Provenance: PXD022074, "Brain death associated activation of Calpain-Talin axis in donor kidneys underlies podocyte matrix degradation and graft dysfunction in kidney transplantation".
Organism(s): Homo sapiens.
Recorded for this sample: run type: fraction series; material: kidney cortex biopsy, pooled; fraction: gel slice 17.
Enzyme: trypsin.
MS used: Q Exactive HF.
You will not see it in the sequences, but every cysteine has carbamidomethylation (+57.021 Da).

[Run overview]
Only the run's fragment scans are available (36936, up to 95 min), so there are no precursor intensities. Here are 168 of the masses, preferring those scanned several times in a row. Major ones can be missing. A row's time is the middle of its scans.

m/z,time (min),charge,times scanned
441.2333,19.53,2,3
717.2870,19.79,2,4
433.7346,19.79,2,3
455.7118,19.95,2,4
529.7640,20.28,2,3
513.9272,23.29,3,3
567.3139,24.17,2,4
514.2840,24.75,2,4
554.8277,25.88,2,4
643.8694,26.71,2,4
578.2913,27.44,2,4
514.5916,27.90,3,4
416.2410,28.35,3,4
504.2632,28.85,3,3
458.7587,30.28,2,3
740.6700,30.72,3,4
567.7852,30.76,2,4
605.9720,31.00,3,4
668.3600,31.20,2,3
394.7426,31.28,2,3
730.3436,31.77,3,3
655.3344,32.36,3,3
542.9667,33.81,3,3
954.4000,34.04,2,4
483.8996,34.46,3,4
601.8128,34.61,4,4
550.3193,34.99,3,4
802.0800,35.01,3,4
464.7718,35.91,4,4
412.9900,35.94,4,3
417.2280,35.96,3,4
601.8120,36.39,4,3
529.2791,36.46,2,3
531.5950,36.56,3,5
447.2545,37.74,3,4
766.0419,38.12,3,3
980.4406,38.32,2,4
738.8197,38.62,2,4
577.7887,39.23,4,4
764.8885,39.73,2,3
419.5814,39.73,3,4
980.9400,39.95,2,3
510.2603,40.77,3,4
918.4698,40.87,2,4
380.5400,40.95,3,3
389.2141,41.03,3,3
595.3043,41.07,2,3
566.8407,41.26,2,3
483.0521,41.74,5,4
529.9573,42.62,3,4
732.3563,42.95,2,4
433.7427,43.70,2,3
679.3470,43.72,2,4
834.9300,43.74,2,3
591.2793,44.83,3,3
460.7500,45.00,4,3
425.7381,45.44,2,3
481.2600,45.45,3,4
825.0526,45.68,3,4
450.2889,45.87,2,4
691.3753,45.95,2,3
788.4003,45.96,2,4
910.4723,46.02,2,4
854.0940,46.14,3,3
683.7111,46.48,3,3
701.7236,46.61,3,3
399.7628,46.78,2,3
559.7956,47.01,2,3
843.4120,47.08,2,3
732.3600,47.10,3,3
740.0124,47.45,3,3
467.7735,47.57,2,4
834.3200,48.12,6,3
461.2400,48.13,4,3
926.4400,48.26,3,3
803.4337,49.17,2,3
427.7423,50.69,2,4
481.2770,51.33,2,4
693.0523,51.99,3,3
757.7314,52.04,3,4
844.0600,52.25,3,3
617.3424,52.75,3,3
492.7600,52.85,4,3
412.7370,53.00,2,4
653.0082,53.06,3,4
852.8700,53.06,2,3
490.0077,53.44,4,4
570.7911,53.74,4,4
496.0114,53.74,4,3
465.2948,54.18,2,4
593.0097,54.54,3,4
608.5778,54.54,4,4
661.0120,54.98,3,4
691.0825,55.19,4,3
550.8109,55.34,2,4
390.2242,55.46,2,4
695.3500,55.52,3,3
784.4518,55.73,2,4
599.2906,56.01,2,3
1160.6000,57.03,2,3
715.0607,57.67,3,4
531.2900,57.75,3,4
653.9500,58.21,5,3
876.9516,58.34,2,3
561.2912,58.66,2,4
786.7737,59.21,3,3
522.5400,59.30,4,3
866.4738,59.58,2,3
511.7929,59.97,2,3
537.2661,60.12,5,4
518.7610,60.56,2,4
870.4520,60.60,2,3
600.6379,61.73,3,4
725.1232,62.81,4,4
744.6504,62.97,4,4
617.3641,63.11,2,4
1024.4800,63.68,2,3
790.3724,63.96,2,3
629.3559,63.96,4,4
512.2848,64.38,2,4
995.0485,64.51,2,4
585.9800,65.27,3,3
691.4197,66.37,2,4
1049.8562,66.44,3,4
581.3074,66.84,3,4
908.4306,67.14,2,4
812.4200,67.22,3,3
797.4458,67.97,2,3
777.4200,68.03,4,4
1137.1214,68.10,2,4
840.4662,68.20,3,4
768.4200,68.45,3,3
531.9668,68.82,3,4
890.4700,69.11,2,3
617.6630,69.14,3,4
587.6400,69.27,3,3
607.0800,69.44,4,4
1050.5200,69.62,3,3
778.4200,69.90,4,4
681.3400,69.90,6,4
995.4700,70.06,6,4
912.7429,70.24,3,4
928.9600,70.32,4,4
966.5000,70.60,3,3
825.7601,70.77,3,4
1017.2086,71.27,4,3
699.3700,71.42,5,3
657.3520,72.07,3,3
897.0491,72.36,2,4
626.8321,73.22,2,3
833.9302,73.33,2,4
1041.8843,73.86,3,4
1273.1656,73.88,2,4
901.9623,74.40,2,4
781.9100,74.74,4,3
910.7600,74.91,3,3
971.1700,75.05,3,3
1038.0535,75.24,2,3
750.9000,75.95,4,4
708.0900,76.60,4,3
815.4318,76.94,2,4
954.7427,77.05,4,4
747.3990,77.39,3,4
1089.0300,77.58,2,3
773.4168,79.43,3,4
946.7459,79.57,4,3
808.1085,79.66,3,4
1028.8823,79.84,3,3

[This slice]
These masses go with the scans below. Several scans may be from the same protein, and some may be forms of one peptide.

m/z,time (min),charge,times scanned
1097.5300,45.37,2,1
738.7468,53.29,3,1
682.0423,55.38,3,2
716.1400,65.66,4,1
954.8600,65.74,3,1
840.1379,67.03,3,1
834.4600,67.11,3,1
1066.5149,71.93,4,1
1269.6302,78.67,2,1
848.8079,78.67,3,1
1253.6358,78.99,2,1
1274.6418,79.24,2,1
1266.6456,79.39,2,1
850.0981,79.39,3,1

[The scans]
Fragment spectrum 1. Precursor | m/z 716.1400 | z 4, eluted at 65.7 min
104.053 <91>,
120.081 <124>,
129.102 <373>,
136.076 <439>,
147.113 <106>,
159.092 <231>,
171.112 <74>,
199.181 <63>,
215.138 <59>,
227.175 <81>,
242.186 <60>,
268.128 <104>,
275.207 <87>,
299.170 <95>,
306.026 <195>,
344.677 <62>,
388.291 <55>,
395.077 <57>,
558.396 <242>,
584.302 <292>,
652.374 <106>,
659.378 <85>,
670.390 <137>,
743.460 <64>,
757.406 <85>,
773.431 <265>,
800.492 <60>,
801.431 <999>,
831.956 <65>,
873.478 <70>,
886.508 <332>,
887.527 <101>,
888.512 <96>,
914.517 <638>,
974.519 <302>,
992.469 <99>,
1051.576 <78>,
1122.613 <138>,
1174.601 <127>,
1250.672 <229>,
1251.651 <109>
Peaks accounted for:
* 104.053 = imm. M
* 129.102 = y1-H2O+
* 136.076 = imm. Y
* 147.113 = y1+
* 171.112 = internal GI
* 199.181 = internal II-CO
* 215.138 = internal IT
* 227.175 = internal II
* 242.186 = internal LK
* 275.207 = y2+
* 299.170 = internal INA
* 388.291 = y3+
* 558.396 = y5+
* 584.302 = internal PTSINA
* 652.374 = b6-H2O+
* 670.390 = b6+
* 773.431 = a7+
* 801.431 = b7+
* 831.956 = y16++
* 888.512 = y9+
* 914.517 = b8+
* 974.519 = y19++
* 1051.576 = y10+
* 1122.613 = y11+
* 1251.651 = y12+
Best match: ADRIITMLPTSINAIEAYSGAN[Deamidated]GILKK (prob. 70%)
Source protein: 3-hydroxyisobutyrate dehydrogenase, mitochondrial (HIBADH, P31937), if the peptide is right

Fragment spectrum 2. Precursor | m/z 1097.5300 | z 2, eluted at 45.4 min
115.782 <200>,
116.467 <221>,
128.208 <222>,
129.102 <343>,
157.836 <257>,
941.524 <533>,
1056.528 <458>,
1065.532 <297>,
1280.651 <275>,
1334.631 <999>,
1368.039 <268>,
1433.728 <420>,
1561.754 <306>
Peaks accounted for:
* 1056.528 = y12+
* 1334.631 = y14+
* 1561.754 = y17+
Best match: EVEKM[Oxidation]GAVFMDAPVSGGVGAAR (prob. 60%)
Source protein: 3-hydroxyisobutyrate dehydrogenase, mitochondrial (HIBADH, P31937), if the peptide is right

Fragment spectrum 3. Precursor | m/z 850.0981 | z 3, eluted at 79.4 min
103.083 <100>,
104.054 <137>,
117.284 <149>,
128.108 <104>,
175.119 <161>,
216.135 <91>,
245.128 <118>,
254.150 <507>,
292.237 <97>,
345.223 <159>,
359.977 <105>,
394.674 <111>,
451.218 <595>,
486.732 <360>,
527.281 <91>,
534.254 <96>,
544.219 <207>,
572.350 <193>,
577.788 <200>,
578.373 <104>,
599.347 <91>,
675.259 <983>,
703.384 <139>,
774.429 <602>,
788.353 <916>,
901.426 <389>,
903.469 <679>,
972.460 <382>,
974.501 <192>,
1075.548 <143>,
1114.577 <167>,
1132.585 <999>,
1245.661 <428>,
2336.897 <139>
Peaks accounted for:
* 104.054 = imm. M
* 128.108 = a1+
* 175.119 = y1+
* 345.223 = y3+
* 544.219 = b4+
* 572.350 = y5+
* 675.259 = b5+
* 703.384 = y6+
* 774.429 = y7+
* 788.353 = b6+
* 901.426 = b7+
* 903.469 = y8+
* 972.460 = b8+
* 974.501 = y9+
* 1075.548 = y10+
* 1114.577 = y11-H2O+
* 1132.585 = y11+
* 1245.661 = y12+
Best match: [Acetyl]-ICNNMLLAISMIGTAEAMNLGIR (prob. 85%)
Source protein: 3-hydroxyisobutyrate dehydrogenase, mitochondrial (HIBADH, P31937)

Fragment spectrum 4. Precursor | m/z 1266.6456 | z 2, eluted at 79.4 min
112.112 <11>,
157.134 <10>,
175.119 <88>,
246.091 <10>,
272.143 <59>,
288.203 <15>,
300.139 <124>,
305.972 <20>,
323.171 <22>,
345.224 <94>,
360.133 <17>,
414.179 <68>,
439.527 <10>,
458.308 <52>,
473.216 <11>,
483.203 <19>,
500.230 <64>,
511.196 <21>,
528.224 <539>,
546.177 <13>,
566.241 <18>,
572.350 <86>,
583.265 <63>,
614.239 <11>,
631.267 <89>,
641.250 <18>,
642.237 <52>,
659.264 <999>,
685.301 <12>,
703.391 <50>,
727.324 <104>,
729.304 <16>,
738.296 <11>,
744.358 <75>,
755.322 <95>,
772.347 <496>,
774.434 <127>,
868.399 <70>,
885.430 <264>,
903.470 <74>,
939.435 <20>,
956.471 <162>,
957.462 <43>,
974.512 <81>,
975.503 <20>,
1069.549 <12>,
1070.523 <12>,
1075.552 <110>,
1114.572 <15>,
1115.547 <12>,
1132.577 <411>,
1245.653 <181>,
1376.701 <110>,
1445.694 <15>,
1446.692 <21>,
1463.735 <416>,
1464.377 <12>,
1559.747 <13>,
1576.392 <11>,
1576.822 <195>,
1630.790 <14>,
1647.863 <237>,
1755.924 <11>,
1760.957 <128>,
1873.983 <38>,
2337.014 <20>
Compared with scan 3, the neutral mass is about 16.00 Da lighter. Recurring here: scan 3's y5+, y6+, y7+, y8+, y9+, y10+, y11+ and y12+. Shifted by that mass: that scan's b4+ to 528.224, b5+ to 659.264, b6+ to 772.347, b7+ to 885.430, b8+ to 956.471.
Peaks accounted for:
* 112.112 = a1+
* 175.119 = y1+
* 246.091 = internal NM
* 272.143 = a2+
* 288.203 = y2+
* 300.139 = b2+
* 345.224 = y3+
* 360.133 = internal NNM
* 414.179 = b3+
* 458.308 = y4+
* 473.216 = internal NNML
* 500.230 = a4+
* 511.196 = b4-NH3+
* 528.224 = b4+
* 572.350 = y5+
* 631.267 = a5+
* 641.250 = b5-H2O+
* 642.237 = b5-NH3+
* 659.264 = b5+
* 703.391 = y6+
* 744.358 = a6+
* 755.322 = b6-NH3+
* 772.347 = b6+
* 774.434 = y7+
* 868.399 = b7-NH3+
* 885.430 = b7+
* 903.470 = y8+
* 939.435 = b8-NH3+
* 956.471 = b8+
* 974.512 = y9+
* 1069.549 = b9+
* 1075.552 = y10+
* 1114.572 = y11-H2O+
* 1115.547 = y11-NH3+
* 1132.577 = y11+
* 1245.653 = y12+
* 1376.701 = y13+
* 1463.735 = y14+
* 1576.822 = y15+
* 1647.863 = y16+
Best match: [Delta:H(2)C(2)]-ICNNMLLAISMIGTAEAMNLGIR (prob. 90%)
Source protein: 3-hydroxyisobutyrate dehydrogenase, mitochondrial (HIBADH, P31937)

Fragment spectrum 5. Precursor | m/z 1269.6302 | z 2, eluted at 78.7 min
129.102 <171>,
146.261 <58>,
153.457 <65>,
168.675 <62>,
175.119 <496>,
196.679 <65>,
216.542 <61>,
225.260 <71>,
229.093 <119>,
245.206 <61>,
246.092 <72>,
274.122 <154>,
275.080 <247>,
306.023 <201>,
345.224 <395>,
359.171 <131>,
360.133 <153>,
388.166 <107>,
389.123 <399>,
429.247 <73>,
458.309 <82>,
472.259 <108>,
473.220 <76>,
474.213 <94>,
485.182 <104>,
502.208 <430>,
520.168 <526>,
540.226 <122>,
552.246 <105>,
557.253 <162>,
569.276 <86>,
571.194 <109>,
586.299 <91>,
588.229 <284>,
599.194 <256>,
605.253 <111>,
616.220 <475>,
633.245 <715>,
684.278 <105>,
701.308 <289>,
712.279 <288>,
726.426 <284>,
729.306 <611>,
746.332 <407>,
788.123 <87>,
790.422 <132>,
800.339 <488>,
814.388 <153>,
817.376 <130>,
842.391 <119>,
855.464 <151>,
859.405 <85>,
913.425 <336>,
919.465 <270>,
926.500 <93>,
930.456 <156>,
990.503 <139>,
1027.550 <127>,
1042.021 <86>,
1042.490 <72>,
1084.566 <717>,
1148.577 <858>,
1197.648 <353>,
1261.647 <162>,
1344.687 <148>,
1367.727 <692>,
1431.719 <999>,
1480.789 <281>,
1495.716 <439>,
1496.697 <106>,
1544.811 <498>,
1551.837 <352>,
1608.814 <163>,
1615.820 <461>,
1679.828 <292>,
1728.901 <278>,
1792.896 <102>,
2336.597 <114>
Compared with scan 4, this peptide measures about 5.97 Da heavier. Recurring here: scan 4's y1+, y3+ and y4+.
Peaks accounted for:
* 175.119 = y1+
* 274.122 = b2+
* 345.224 = y3+
* 359.171 = internal NML
* 360.133 = internal NNM
* 388.166 = b3+
* 389.123 = internal CNN
* 458.309 = y4+
* 472.259 = internal NMLL
* 473.220 = internal NNML
* 474.213 = a4+
* 485.182 = b4-NH3+
* 502.208 = b4+
* 605.253 = a5+
* 616.220 = b5-NH3+
* 633.245 = b5+
* 726.426 = y7-CH4SO+
* 729.306 = b6-NH3+
* 746.332 = b6+
* 790.422 = y7+
* 842.391 = b7-NH3+
* 855.464 = y8-CH4SO+
* 859.405 = b7+
* 913.425 = b8-NH3+
* 919.465 = y8+
* 926.500 = y9-CH4SO+
* 930.456 = b8+
* 990.503 = y9+
* 1027.550 = y10-CH4SO+
* 1084.566 = y11-CH4SO+
* 1148.577 = y11+
* 1261.647 = y12+
* 1344.687 = y13-CH4SO+
* 1431.719 = y14-CH4SO+
* 1495.716 = y14+
* 1544.811 = y15-CH4SO+
* 1608.814 = y15+
* 1679.828 = y16+
* 1792.896 = y17+
Best match: ICNNMLLAISM[Oxidation]IGTAEAM[Oxidation]NLGIR (prob. 99%)
Source protein: 3-hydroxyisobutyrate dehydrogenase, mitochondrial (HIBADH, P31937)

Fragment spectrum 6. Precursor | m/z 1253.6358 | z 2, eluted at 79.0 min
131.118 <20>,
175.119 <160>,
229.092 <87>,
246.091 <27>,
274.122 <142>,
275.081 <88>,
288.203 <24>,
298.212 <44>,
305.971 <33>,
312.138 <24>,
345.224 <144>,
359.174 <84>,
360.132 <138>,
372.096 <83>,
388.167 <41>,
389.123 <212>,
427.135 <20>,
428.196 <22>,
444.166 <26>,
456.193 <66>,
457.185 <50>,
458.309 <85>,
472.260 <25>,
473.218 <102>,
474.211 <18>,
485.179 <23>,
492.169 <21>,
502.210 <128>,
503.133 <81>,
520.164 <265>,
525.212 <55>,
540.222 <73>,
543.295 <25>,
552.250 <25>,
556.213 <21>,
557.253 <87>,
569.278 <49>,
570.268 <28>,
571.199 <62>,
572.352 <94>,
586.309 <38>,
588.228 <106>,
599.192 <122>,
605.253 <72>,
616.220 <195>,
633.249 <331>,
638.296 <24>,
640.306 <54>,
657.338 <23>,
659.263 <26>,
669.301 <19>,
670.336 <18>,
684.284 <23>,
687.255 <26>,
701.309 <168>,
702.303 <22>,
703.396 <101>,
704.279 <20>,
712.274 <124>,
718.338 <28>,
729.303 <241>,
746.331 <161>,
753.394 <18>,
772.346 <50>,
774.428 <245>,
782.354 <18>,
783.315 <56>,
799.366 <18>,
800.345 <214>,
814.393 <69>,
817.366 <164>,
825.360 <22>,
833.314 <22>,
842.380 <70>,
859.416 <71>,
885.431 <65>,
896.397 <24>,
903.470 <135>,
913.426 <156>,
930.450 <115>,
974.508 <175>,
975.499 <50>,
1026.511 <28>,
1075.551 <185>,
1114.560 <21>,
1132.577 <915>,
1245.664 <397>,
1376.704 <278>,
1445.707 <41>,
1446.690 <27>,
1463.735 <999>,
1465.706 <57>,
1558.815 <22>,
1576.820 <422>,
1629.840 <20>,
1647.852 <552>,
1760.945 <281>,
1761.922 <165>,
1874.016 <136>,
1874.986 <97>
Against scan 4, this peptide measures about 26.02 Da lighter. Shared peaks include that scan's y9+, y10+, y11+, y12+, y13+, y14+, y15+ and y16+. Shifted by that mass: that scan's b2+ to 274.122, b3+ to 388.167, b4+ to 502.210, b5+ to 633.249, b6+ to 746.331.
Peaks accounted for:
* 175.119 = y1+
* 229.092 = internal NN
* 246.091 = internal NM
* 274.122 = b2+
* 275.081 = internal CN
* 288.203 = y2+
* 298.212 = internal LLA
* 345.224 = y3+
* 359.174 = internal NML
* 360.132 = internal NNM
* 388.167 = b3+
* 389.123 = internal CNN
* 458.309 = y4+
* 472.260 = internal NMLL
* 473.218 = internal NNML
* 474.211 = a4+
* 485.179 = b4-NH3+
* 502.210 = b4+
* 520.164 = internal CNNM
* 572.352 = y5+
* 605.253 = a5+
* 616.220 = b5-NH3+
* 633.249 = b5+
* 703.396 = y6+
* 718.338 = a6+
* 729.303 = b6-NH3+
* 746.331 = b6+
* 774.428 = y7+
* 859.416 = b7+
* 903.470 = y8+
* 913.426 = b8-NH3+
* 930.450 = b8+
* 974.508 = y9+
* 1026.511 = b9-NH3+
* 1075.551 = y10+
* 1114.560 = y11-H2O+
* 1132.577 = y11+
* 1245.664 = y12+
* 1376.704 = y13+
* 1463.735 = y14+
* 1558.815 = y15-H2O+
* 1576.820 = y15+
* 1629.840 = y16-H2O+
* 1647.852 = y16+
* 1760.945 = y17+
* 1874.016 = y18+
Best match: ICNNMLLAISMIGTAEAMNLGIR (prob. 99%)
Source protein: 3-hydroxyisobutyrate dehydrogenase, mitochondrial (HIBADH, P31937)

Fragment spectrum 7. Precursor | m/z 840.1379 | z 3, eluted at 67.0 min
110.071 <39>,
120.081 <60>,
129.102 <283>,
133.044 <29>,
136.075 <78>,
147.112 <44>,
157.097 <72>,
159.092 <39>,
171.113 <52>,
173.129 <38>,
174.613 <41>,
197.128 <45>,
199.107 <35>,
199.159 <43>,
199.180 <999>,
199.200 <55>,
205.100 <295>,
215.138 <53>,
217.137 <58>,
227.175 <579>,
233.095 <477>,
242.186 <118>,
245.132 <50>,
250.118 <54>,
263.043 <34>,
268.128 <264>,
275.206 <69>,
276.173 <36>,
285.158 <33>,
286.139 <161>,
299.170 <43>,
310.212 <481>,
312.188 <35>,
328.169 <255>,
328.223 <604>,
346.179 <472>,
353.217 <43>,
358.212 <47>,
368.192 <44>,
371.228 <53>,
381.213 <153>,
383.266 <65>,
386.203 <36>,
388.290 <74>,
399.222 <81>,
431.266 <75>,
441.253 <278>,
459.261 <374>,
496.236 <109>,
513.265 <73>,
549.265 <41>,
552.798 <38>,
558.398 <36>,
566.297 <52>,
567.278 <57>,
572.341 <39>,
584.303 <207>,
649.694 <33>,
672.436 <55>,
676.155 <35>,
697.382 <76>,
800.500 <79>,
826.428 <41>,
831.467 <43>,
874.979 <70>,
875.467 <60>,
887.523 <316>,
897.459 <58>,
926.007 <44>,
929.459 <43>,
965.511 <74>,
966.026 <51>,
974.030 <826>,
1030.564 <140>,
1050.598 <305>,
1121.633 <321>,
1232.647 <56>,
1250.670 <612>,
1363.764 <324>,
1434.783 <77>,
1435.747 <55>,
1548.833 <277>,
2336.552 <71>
Peaks accounted for:
* 129.102 = y1-H2O+
* 136.075 = imm. Y
* 147.112 = y1+
* 171.113 = internal GI
* 197.128 = internal IT-H2O
* 199.107 = internal PT
* 199.180 = a2+
* 205.100 = internal TM-CO
* 215.138 = internal IT
* 217.137 = internal ML-CO
* 227.175 = b2+
* 233.095 = internal TM
* 242.186 = internal LK
* 245.132 = internal ML
* 268.128 = internal PTS-H2O
* 275.206 = y2+
* 286.139 = internal PTS
* 299.170 = internal INA
* 310.212 = b3-H2O+
* 312.188 = internal LPT
* 328.169 = internal ITM-H2O
* 328.223 = b3+
* 346.179 = internal ITM
* 386.203 = internal SINA
* 388.290 = y3+
* 399.222 = internal LPTS
* 431.266 = a4+
* 441.253 = b4-H2O+
* 459.261 = b4+
* 513.265 = internal PTSIN
* 552.798 = y11-NH3++
* 558.398 = y5+
* 572.341 = b5+
* 584.303 = internal PTSINA
* 672.436 = y6+
* 800.500 = y8+
* 831.467 = y16++
* 874.979 = y17++
* 887.523 = y9+
* 965.511 = y19-NH3++
* 974.030 = y19++
* 1030.564 = y20++
* 1050.598 = y10+
* 1121.633 = y11+
* 1232.647 = y12-H2O+
* 1250.670 = y12+
* 1363.764 = y13+
* 1434.783 = y14+
* 1548.833 = y15+
Best match: IITMLPTSINAIEAYSGANGILKK (prob. 99%)
Source protein: 3-hydroxyisobutyrate dehydrogenase, mitochondrial (HIBADH, P31937)

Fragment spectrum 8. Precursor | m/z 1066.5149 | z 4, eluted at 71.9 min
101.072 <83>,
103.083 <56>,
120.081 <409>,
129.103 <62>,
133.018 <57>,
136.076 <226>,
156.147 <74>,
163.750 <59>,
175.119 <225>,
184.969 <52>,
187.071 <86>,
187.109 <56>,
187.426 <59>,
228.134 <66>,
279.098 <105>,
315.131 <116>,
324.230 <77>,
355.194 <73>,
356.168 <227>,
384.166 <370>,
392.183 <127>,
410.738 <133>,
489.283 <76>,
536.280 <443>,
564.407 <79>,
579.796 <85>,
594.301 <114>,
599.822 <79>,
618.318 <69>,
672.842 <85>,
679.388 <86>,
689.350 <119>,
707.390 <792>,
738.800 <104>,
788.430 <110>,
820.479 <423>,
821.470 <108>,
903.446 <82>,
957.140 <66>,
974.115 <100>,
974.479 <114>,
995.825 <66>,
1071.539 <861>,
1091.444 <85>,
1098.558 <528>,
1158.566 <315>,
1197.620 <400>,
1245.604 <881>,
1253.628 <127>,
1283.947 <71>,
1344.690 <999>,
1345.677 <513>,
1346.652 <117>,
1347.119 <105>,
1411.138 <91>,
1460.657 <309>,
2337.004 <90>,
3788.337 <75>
Peaks accounted for:
* 101.072 = imm. Q
* 120.081 = imm. F
* 136.076 = imm. Y
* 175.119 = y1+
* 187.071 = internal DA
* 187.109 = internal VS
* 228.134 = internal QV
* 279.098 = internal YD
* 315.131 = internal QDA
* 324.230 = internal PLI
* 356.168 = a3+
* 384.166 = b3+
* 392.183 = internal IYD
* 410.738 = b7++
* 489.283 = y4+
* 536.280 = y10++
* 579.796 = y11++
* 594.301 = b5+
* 618.318 = y5+
* 672.842 = b11++
* 679.388 = a6+
* 689.350 = y6+
* 707.390 = b6+
* 788.430 = y7+
* 820.479 = b7+
* 903.446 = y8+
* 974.479 = y9+
* 1071.539 = y10+
* 1098.558 = b9+
* 1158.566 = y11+
* 1197.620 = b10+
* 1245.604 = y12+
* 1344.690 = b11+
Best match: [Delta:H(2)C(2)]-HGYPLIIYDVFPDACKEFQDAGEQVVSSPADVAEKADR (prob. 35%)
Source protein: 3-hydroxyisobutyrate dehydrogenase, mitochondrial (HIBADH, P31937), if the peptide is right

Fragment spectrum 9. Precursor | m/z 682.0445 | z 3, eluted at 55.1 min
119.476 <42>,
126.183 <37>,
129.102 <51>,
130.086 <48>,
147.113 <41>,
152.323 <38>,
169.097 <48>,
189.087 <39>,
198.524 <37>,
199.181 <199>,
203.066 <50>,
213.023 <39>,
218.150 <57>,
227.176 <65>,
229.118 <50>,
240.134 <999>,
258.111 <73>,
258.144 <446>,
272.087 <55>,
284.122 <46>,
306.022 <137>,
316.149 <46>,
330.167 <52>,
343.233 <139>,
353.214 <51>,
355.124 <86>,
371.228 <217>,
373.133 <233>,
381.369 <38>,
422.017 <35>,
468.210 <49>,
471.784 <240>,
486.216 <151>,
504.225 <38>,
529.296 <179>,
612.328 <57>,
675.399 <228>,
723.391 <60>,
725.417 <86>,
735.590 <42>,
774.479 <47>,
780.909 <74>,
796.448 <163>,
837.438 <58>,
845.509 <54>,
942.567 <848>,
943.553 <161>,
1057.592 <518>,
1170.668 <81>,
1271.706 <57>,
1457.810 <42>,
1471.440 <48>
Peaks accounted for:
* 129.102 = y1-H2O+
* 130.086 = y1-NH3+
* 147.113 = y1+
* 169.097 = internal PA
* 189.087 = internal ST
* 199.181 = internal LL-CO
* 203.066 = internal DS
* 218.150 = y2+
* 227.176 = internal LL
* 229.118 = internal ID
* 240.134 = b3-H2O+
* 258.144 = b3+
* 284.122 = internal DPA
* 316.149 = internal IDS
* 330.167 = internal TID
* 343.233 = a4+
* 353.214 = b4-H2O+
* 371.228 = b4+
* 471.784 = y9++
* 529.296 = y10++
* 675.399 = y6+
* 723.391 = y14++
* 774.479 = y7+
* 780.909 = y15++
* 837.438 = y16++
* 845.509 = y8+
* 942.567 = y9+
* 1057.592 = y10+
* 1170.668 = y11+
* 1271.706 = y12+
Best match: GSLLIDSSTIDPAVSKELAK (prob. 99%)
Source protein: 3-hydroxyisobutyrate dehydrogenase, mitochondrial (HIBADH, P31937)

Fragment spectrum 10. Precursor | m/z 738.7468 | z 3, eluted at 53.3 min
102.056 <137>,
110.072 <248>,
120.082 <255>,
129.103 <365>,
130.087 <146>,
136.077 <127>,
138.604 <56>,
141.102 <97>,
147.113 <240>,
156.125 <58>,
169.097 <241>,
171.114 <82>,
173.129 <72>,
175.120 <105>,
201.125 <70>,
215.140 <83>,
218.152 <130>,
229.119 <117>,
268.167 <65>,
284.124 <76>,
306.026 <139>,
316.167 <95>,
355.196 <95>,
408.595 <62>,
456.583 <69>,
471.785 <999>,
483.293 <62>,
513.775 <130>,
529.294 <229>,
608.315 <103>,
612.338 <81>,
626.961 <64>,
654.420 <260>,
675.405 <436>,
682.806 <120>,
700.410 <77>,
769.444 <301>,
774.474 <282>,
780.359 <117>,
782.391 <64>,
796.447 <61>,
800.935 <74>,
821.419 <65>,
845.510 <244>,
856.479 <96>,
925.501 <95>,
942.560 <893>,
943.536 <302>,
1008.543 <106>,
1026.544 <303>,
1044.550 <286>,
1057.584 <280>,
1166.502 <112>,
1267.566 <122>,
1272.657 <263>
Relative to scan 9, this peptide measures about 170.11 Da heavier. Recurring here: that scan's y2+, y6+, y7+, y8+, y9+, y9++, y10+ and y10++.
Peaks accounted for:
* 102.056 = imm. E
* 129.103 = y1-H2O+
* 130.087 = y1-NH3+
* 141.102 = internal PA-CO
* 147.113 = y1+
* 169.097 = internal PA
* 171.114 = b1+
* 201.125 = y2-NH3+
* 215.140 = internal TI
* 218.152 = y2+
* 229.119 = internal ID
* 268.167 = internal PAV
* 284.124 = internal DPA
* 355.196 = internal PAVS
* 471.785 = y9++
* 483.293 = internal PAVSK
* 513.775 = b10-H2O++
* 529.294 = y10++
* 612.338 = internal PAVSKE
* 654.420 = b6+
* 675.405 = y6+
* 769.444 = b7+
* 774.474 = y7+
* 845.510 = y8+
* 856.479 = b8+
* 925.501 = b9-H2O+
* 942.560 = y9+
* 1026.544 = b10-H2O+
* 1044.550 = b10+
* 1057.584 = y10+
* 1272.657 = b12+
Best match: [Acetyl]-KGSLLIDSSTIDPAVSKELAK (prob. 80%)
Source protein: 3-hydroxyisobutyrate dehydrogenase, mitochondrial (HIBADH, P31937), if the peptide is right

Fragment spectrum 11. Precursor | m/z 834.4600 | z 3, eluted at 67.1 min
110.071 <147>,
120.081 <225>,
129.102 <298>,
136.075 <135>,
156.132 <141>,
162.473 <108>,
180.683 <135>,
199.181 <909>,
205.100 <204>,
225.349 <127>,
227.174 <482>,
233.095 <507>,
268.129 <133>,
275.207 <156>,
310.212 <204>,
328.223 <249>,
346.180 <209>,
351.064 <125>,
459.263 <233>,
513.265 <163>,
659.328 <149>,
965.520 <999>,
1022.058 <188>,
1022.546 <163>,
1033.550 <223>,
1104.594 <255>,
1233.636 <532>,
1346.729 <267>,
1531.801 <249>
Peaks accounted for:
* 129.102 = y1-H2O+
* 136.075 = imm. Y
* 199.181 = a2+
* 205.100 = internal TM-CO
* 227.174 = b2+
* 233.095 = internal TM
* 268.129 = internal N[Ammonia-loss]GI
* 275.207 = y2+
* 310.212 = b3-H2O+
* 328.223 = b3+
* 346.180 = internal ITM
* 459.263 = b4+
* 513.265 = internal PTSIN
* 965.520 = y19++
* 1022.058 = y20++
* 1033.550 = y10+
* 1104.594 = y11+
* 1233.636 = y12+
* 1346.729 = y13+
* 1531.801 = y15+
Best match: IITMLPTSINAIEAYSGAN[Ammonia-loss]GILKK (prob. 35%)
Source protein: 3-hydroxyisobutyrate dehydrogenase, mitochondrial (HIBADH, P31937), if the peptide is right

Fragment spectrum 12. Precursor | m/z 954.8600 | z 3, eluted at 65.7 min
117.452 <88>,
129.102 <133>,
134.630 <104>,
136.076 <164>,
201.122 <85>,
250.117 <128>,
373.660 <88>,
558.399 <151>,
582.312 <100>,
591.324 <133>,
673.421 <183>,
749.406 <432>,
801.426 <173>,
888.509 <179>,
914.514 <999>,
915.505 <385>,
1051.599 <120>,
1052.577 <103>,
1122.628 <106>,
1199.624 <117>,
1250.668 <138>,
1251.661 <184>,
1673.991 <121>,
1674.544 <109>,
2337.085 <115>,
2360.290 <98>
Peaks accounted for:
* 129.102 = y1-H2O+
* 136.076 = imm. Y
* 201.122 = internal SI
* 558.399 = y5+
* 591.324 = b11-H2O++
* 673.421 = y6+
* 749.406 = b14++
* 801.426 = b7+
* 888.509 = y9+
* 914.514 = b8+
* 1051.599 = y10+
* 1122.628 = y11+
* 1199.624 = b11+
* 1251.661 = y12+
Best match: ADRIITMLPTSINAIEAYSGAN[Deamidated]GILKK isolated at M+1 (prob. 90%)
Source protein: 3-hydroxyisobutyrate dehydrogenase, mitochondrial (HIBADH, P31937)

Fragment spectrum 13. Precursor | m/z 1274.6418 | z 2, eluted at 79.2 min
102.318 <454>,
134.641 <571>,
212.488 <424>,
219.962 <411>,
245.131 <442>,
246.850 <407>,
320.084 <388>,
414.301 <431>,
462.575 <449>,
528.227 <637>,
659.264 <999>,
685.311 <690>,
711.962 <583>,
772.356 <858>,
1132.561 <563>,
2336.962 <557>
Peaks accounted for:
* 528.227 = b4+
* 659.264 = b5+
* 772.356 = b6+
* 1132.561 = y11+
Best match: [Delta:H(2)C(2)]-ICNNMLLAISM[Oxidation]IGTAEAMNLGIR (prob. 40%)
Source protein: 3-hydroxyisobutyrate dehydrogenase, mitochondrial (HIBADH, P31937), if the peptide is right

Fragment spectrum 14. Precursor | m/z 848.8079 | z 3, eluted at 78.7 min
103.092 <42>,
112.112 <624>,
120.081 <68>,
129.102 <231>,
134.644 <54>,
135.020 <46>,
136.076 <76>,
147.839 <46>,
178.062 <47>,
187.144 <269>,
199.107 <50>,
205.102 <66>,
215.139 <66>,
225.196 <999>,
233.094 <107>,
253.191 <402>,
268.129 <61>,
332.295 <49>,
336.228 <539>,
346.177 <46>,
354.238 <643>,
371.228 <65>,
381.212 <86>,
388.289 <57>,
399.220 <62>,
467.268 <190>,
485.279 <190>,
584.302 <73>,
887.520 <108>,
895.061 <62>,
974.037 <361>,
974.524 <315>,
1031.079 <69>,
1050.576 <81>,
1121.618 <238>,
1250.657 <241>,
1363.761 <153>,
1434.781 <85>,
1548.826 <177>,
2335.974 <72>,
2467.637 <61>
Compared with scan 7, the neutral mass is about 26.01 Da heavier. Recurring here: that scan's y9+, y10+, y11+, y12+, y13+, y14+, y15+ and y19++. Shifted by that mass: that scan's b2+ to 253.191, b3+ to 354.238, b4+ to 485.279.
Peaks accounted for:
* 112.112 = a1+
* 129.102 = y1-H2O+
* 136.076 = imm. Y
* 187.144 = internal IT-CO
* 199.107 = internal PT
* 215.139 = internal IT
* 225.196 = a2+
* 233.094 = internal TM
* 253.191 = b2+
* 336.228 = b3-H2O+
* 346.177 = internal ITM
* 354.238 = b3+
* 388.289 = y3+
* 399.220 = internal LPTS
* 467.268 = b4-H2O+
* 485.279 = b4+
* 584.302 = internal PTSINA
* 887.520 = y9+
* 974.037 = y19++
* 1050.576 = y10+
* 1121.618 = y11+
* 1250.657 = y12+
* 1363.761 = y13+
* 1434.781 = y14+
* 1548.826 = y15+
Best match: [Delta:H(2)C(2)]-IITMLPTSINAIEAYSGANGILKK (prob. 85%)
Source protein: 3-hydroxyisobutyrate dehydrogenase, mitochondrial (HIBADH, P31937)

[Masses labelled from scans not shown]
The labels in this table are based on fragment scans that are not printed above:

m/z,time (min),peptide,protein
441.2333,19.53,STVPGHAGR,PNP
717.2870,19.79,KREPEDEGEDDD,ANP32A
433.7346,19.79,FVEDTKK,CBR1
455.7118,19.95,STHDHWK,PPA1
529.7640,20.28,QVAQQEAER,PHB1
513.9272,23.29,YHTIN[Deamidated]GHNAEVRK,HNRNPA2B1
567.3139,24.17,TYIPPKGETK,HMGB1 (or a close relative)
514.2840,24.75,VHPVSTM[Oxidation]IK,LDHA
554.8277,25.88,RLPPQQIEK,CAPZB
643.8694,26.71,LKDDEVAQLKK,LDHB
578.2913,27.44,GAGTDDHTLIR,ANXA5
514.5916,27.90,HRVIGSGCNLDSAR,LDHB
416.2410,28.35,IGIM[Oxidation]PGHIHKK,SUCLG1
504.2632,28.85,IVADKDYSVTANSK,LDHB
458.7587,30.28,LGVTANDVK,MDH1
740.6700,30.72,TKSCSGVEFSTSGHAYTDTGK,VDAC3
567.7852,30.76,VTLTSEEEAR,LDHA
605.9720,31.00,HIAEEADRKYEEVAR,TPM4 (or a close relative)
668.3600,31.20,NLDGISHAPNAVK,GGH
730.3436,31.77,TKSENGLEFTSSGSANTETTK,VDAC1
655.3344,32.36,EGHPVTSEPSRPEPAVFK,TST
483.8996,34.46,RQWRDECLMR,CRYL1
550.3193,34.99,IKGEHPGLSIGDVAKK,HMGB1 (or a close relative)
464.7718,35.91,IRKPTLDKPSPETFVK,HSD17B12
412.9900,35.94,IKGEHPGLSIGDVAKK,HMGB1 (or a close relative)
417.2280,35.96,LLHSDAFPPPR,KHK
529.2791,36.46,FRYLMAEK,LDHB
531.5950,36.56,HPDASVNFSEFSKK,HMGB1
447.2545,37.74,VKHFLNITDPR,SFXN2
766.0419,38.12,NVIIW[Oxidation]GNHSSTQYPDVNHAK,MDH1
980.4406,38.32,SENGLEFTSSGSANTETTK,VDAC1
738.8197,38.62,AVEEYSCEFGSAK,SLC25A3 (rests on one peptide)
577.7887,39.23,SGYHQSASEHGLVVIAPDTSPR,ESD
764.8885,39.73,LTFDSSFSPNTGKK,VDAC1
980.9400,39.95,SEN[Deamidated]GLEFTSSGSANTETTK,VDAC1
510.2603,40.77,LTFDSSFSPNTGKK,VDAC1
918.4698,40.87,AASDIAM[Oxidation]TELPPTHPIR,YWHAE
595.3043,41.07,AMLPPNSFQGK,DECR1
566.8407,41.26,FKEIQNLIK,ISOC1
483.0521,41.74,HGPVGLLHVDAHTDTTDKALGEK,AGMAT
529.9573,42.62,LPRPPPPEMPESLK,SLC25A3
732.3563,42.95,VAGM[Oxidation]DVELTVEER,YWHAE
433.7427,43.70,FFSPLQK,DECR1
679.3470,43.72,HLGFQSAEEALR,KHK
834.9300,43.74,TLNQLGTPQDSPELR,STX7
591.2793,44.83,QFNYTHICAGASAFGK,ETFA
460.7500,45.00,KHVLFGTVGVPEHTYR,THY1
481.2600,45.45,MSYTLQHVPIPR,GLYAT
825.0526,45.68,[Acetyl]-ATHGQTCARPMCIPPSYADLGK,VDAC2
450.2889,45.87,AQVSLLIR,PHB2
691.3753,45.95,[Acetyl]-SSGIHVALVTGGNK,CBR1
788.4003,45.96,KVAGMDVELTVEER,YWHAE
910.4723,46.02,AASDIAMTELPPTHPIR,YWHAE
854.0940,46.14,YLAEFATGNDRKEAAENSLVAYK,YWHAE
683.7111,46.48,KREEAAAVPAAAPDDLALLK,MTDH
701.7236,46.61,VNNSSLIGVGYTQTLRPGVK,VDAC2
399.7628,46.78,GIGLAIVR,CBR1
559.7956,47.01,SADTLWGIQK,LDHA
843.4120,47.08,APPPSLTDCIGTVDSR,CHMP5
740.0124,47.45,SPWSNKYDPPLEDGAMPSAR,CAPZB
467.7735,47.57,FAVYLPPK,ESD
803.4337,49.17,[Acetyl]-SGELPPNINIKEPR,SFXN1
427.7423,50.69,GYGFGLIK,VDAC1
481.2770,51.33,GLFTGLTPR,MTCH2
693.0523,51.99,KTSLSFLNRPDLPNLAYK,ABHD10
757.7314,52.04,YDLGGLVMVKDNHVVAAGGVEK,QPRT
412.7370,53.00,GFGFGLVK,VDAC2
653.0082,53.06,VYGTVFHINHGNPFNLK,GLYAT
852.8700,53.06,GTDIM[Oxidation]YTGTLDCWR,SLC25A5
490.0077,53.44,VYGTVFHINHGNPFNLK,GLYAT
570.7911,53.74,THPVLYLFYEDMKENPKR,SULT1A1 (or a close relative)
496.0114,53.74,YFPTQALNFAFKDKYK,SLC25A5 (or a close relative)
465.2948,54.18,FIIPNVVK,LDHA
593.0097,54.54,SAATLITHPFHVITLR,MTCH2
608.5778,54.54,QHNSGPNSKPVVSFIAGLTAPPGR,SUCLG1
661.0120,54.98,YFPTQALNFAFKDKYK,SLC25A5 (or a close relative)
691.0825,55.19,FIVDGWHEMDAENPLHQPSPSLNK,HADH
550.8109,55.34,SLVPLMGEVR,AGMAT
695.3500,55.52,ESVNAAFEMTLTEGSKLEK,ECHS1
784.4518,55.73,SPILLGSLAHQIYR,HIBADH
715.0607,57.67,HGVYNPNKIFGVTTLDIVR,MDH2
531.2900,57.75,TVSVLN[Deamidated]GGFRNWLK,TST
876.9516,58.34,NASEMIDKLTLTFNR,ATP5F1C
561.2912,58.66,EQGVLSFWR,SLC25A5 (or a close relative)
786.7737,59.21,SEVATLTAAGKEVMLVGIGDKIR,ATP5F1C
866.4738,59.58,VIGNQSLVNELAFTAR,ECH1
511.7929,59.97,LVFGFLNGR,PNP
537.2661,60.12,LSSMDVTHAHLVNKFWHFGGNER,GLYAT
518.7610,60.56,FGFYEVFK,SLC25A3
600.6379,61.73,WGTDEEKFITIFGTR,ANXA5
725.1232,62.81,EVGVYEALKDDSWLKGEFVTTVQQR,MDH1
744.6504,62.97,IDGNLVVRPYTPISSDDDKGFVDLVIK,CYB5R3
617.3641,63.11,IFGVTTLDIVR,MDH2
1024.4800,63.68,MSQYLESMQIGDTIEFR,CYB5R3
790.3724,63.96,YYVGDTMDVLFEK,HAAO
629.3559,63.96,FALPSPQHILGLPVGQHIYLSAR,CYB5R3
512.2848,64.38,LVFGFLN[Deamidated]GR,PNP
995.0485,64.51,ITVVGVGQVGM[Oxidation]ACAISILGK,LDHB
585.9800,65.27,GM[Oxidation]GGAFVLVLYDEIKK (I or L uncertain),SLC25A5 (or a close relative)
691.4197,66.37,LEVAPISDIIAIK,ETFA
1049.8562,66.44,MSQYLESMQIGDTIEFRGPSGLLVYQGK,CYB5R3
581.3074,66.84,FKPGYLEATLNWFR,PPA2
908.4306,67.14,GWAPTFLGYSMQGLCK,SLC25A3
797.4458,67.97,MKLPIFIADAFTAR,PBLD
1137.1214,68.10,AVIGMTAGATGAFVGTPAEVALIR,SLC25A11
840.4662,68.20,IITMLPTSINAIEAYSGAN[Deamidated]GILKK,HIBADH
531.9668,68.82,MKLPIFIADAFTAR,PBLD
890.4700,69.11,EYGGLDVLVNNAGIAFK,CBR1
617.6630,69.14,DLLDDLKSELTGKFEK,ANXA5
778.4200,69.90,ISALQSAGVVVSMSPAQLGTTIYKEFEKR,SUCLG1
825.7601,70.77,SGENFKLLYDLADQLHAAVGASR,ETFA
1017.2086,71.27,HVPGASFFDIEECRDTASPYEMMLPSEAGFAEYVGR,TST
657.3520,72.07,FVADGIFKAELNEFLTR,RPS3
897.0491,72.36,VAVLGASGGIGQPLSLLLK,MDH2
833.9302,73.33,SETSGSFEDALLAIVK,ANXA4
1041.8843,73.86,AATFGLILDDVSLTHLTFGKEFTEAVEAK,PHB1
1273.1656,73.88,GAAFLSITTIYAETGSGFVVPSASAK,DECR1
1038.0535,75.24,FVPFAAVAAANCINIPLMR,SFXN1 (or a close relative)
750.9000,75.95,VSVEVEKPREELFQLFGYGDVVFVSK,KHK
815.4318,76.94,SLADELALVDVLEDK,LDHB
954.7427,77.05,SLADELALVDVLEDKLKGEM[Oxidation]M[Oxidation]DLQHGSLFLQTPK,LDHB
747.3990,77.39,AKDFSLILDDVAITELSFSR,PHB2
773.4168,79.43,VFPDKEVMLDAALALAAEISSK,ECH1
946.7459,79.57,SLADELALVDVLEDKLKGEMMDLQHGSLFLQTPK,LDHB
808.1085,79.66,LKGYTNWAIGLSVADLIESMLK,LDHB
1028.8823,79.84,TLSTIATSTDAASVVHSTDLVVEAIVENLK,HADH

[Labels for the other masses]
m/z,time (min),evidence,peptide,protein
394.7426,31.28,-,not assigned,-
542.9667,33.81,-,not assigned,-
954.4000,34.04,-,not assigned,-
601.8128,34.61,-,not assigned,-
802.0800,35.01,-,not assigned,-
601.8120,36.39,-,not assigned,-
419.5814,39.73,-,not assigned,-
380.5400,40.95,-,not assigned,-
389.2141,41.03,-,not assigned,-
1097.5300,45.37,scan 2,EVEKM[Oxidation]GAVFMDAPVSGGVGAAR (uncertain),"HIBADH, if the peptide is right"
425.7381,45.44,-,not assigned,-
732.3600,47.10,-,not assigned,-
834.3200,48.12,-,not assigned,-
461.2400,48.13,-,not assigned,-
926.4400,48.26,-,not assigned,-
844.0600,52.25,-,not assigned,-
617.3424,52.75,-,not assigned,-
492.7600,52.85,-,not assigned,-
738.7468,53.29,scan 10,[Acetyl]-KGSLLIDSSTIDPAVSKELAK (uncertain),"HIBADH, if the peptide is right"
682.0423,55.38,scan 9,GSLLIDSSTIDPAVSKELAK,HIBADH
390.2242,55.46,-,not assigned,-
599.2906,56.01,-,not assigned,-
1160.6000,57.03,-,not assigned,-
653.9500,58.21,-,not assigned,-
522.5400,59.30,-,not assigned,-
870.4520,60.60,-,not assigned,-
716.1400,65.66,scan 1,ADRIITMLPTSINAIEAYSGAN[Deamidated]GILKK (uncertain),"HIBADH, if the peptide is right"
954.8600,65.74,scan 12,ADRIITMLPTSINAIEAYSGAN[Deamidated]GILKK isolated at M+1,HIBADH
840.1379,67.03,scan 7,IITMLPTSINAIEAYSGANGILKK,HIBADH
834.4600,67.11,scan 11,IITMLPTSINAIEAYSGAN[Ammonia-loss]GILKK (only a guess),"HIBADH, if the peptide is right"
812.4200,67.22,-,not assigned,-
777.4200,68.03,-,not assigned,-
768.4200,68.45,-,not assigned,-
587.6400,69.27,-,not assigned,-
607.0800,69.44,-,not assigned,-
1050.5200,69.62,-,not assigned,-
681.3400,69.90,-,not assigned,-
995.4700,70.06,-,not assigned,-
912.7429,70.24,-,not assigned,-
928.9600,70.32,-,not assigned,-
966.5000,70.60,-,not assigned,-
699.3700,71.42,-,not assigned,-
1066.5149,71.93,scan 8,[Delta:H(2)C(2)]-HGYPLIIYDVFPDACKEFQDAGEQVVSSPADVAEKADR (only a guess),"HIBADH, if the peptide is right"
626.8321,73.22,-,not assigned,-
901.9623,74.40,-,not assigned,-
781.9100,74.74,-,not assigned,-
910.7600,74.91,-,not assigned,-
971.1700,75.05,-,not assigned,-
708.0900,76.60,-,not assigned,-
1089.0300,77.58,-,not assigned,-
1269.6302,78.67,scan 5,ICNNMLLAISM[Oxidation]IGTAEAM[Oxidation]NLGIR,HIBADH
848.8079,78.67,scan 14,[Delta:H(2)C(2)]-IITMLPTSINAIEAYSGANGILKK,HIBADH
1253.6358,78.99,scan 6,ICNNMLLAISMIGTAEAMNLGIR,HIBADH
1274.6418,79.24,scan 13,[Delta:H(2)C(2)]-ICNNMLLAISM[Oxidation]IGTAEAMNLGIR (only a guess),"HIBADH, if the peptide is right"
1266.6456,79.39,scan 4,[Delta:H(2)C(2)]-ICNNMLLAISMIGTAEAMNLGIR,HIBADH
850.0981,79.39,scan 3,[Acetyl]-ICNNMLLAISMIGTAEAMNLGIR,HIBADH

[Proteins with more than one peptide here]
- Scans 3, 4, 5, 6, 7, 9, 12 and 14: 4 peptides of 3-hydroxyisobutyrate dehydrogenase, mitochondrial (HIBADH, P31937). These scans cover residues 96-122, 126-145 and 210-232 of its 336 residues. Scans 1, 2, 8, 10, 11 and 13 may belong here too.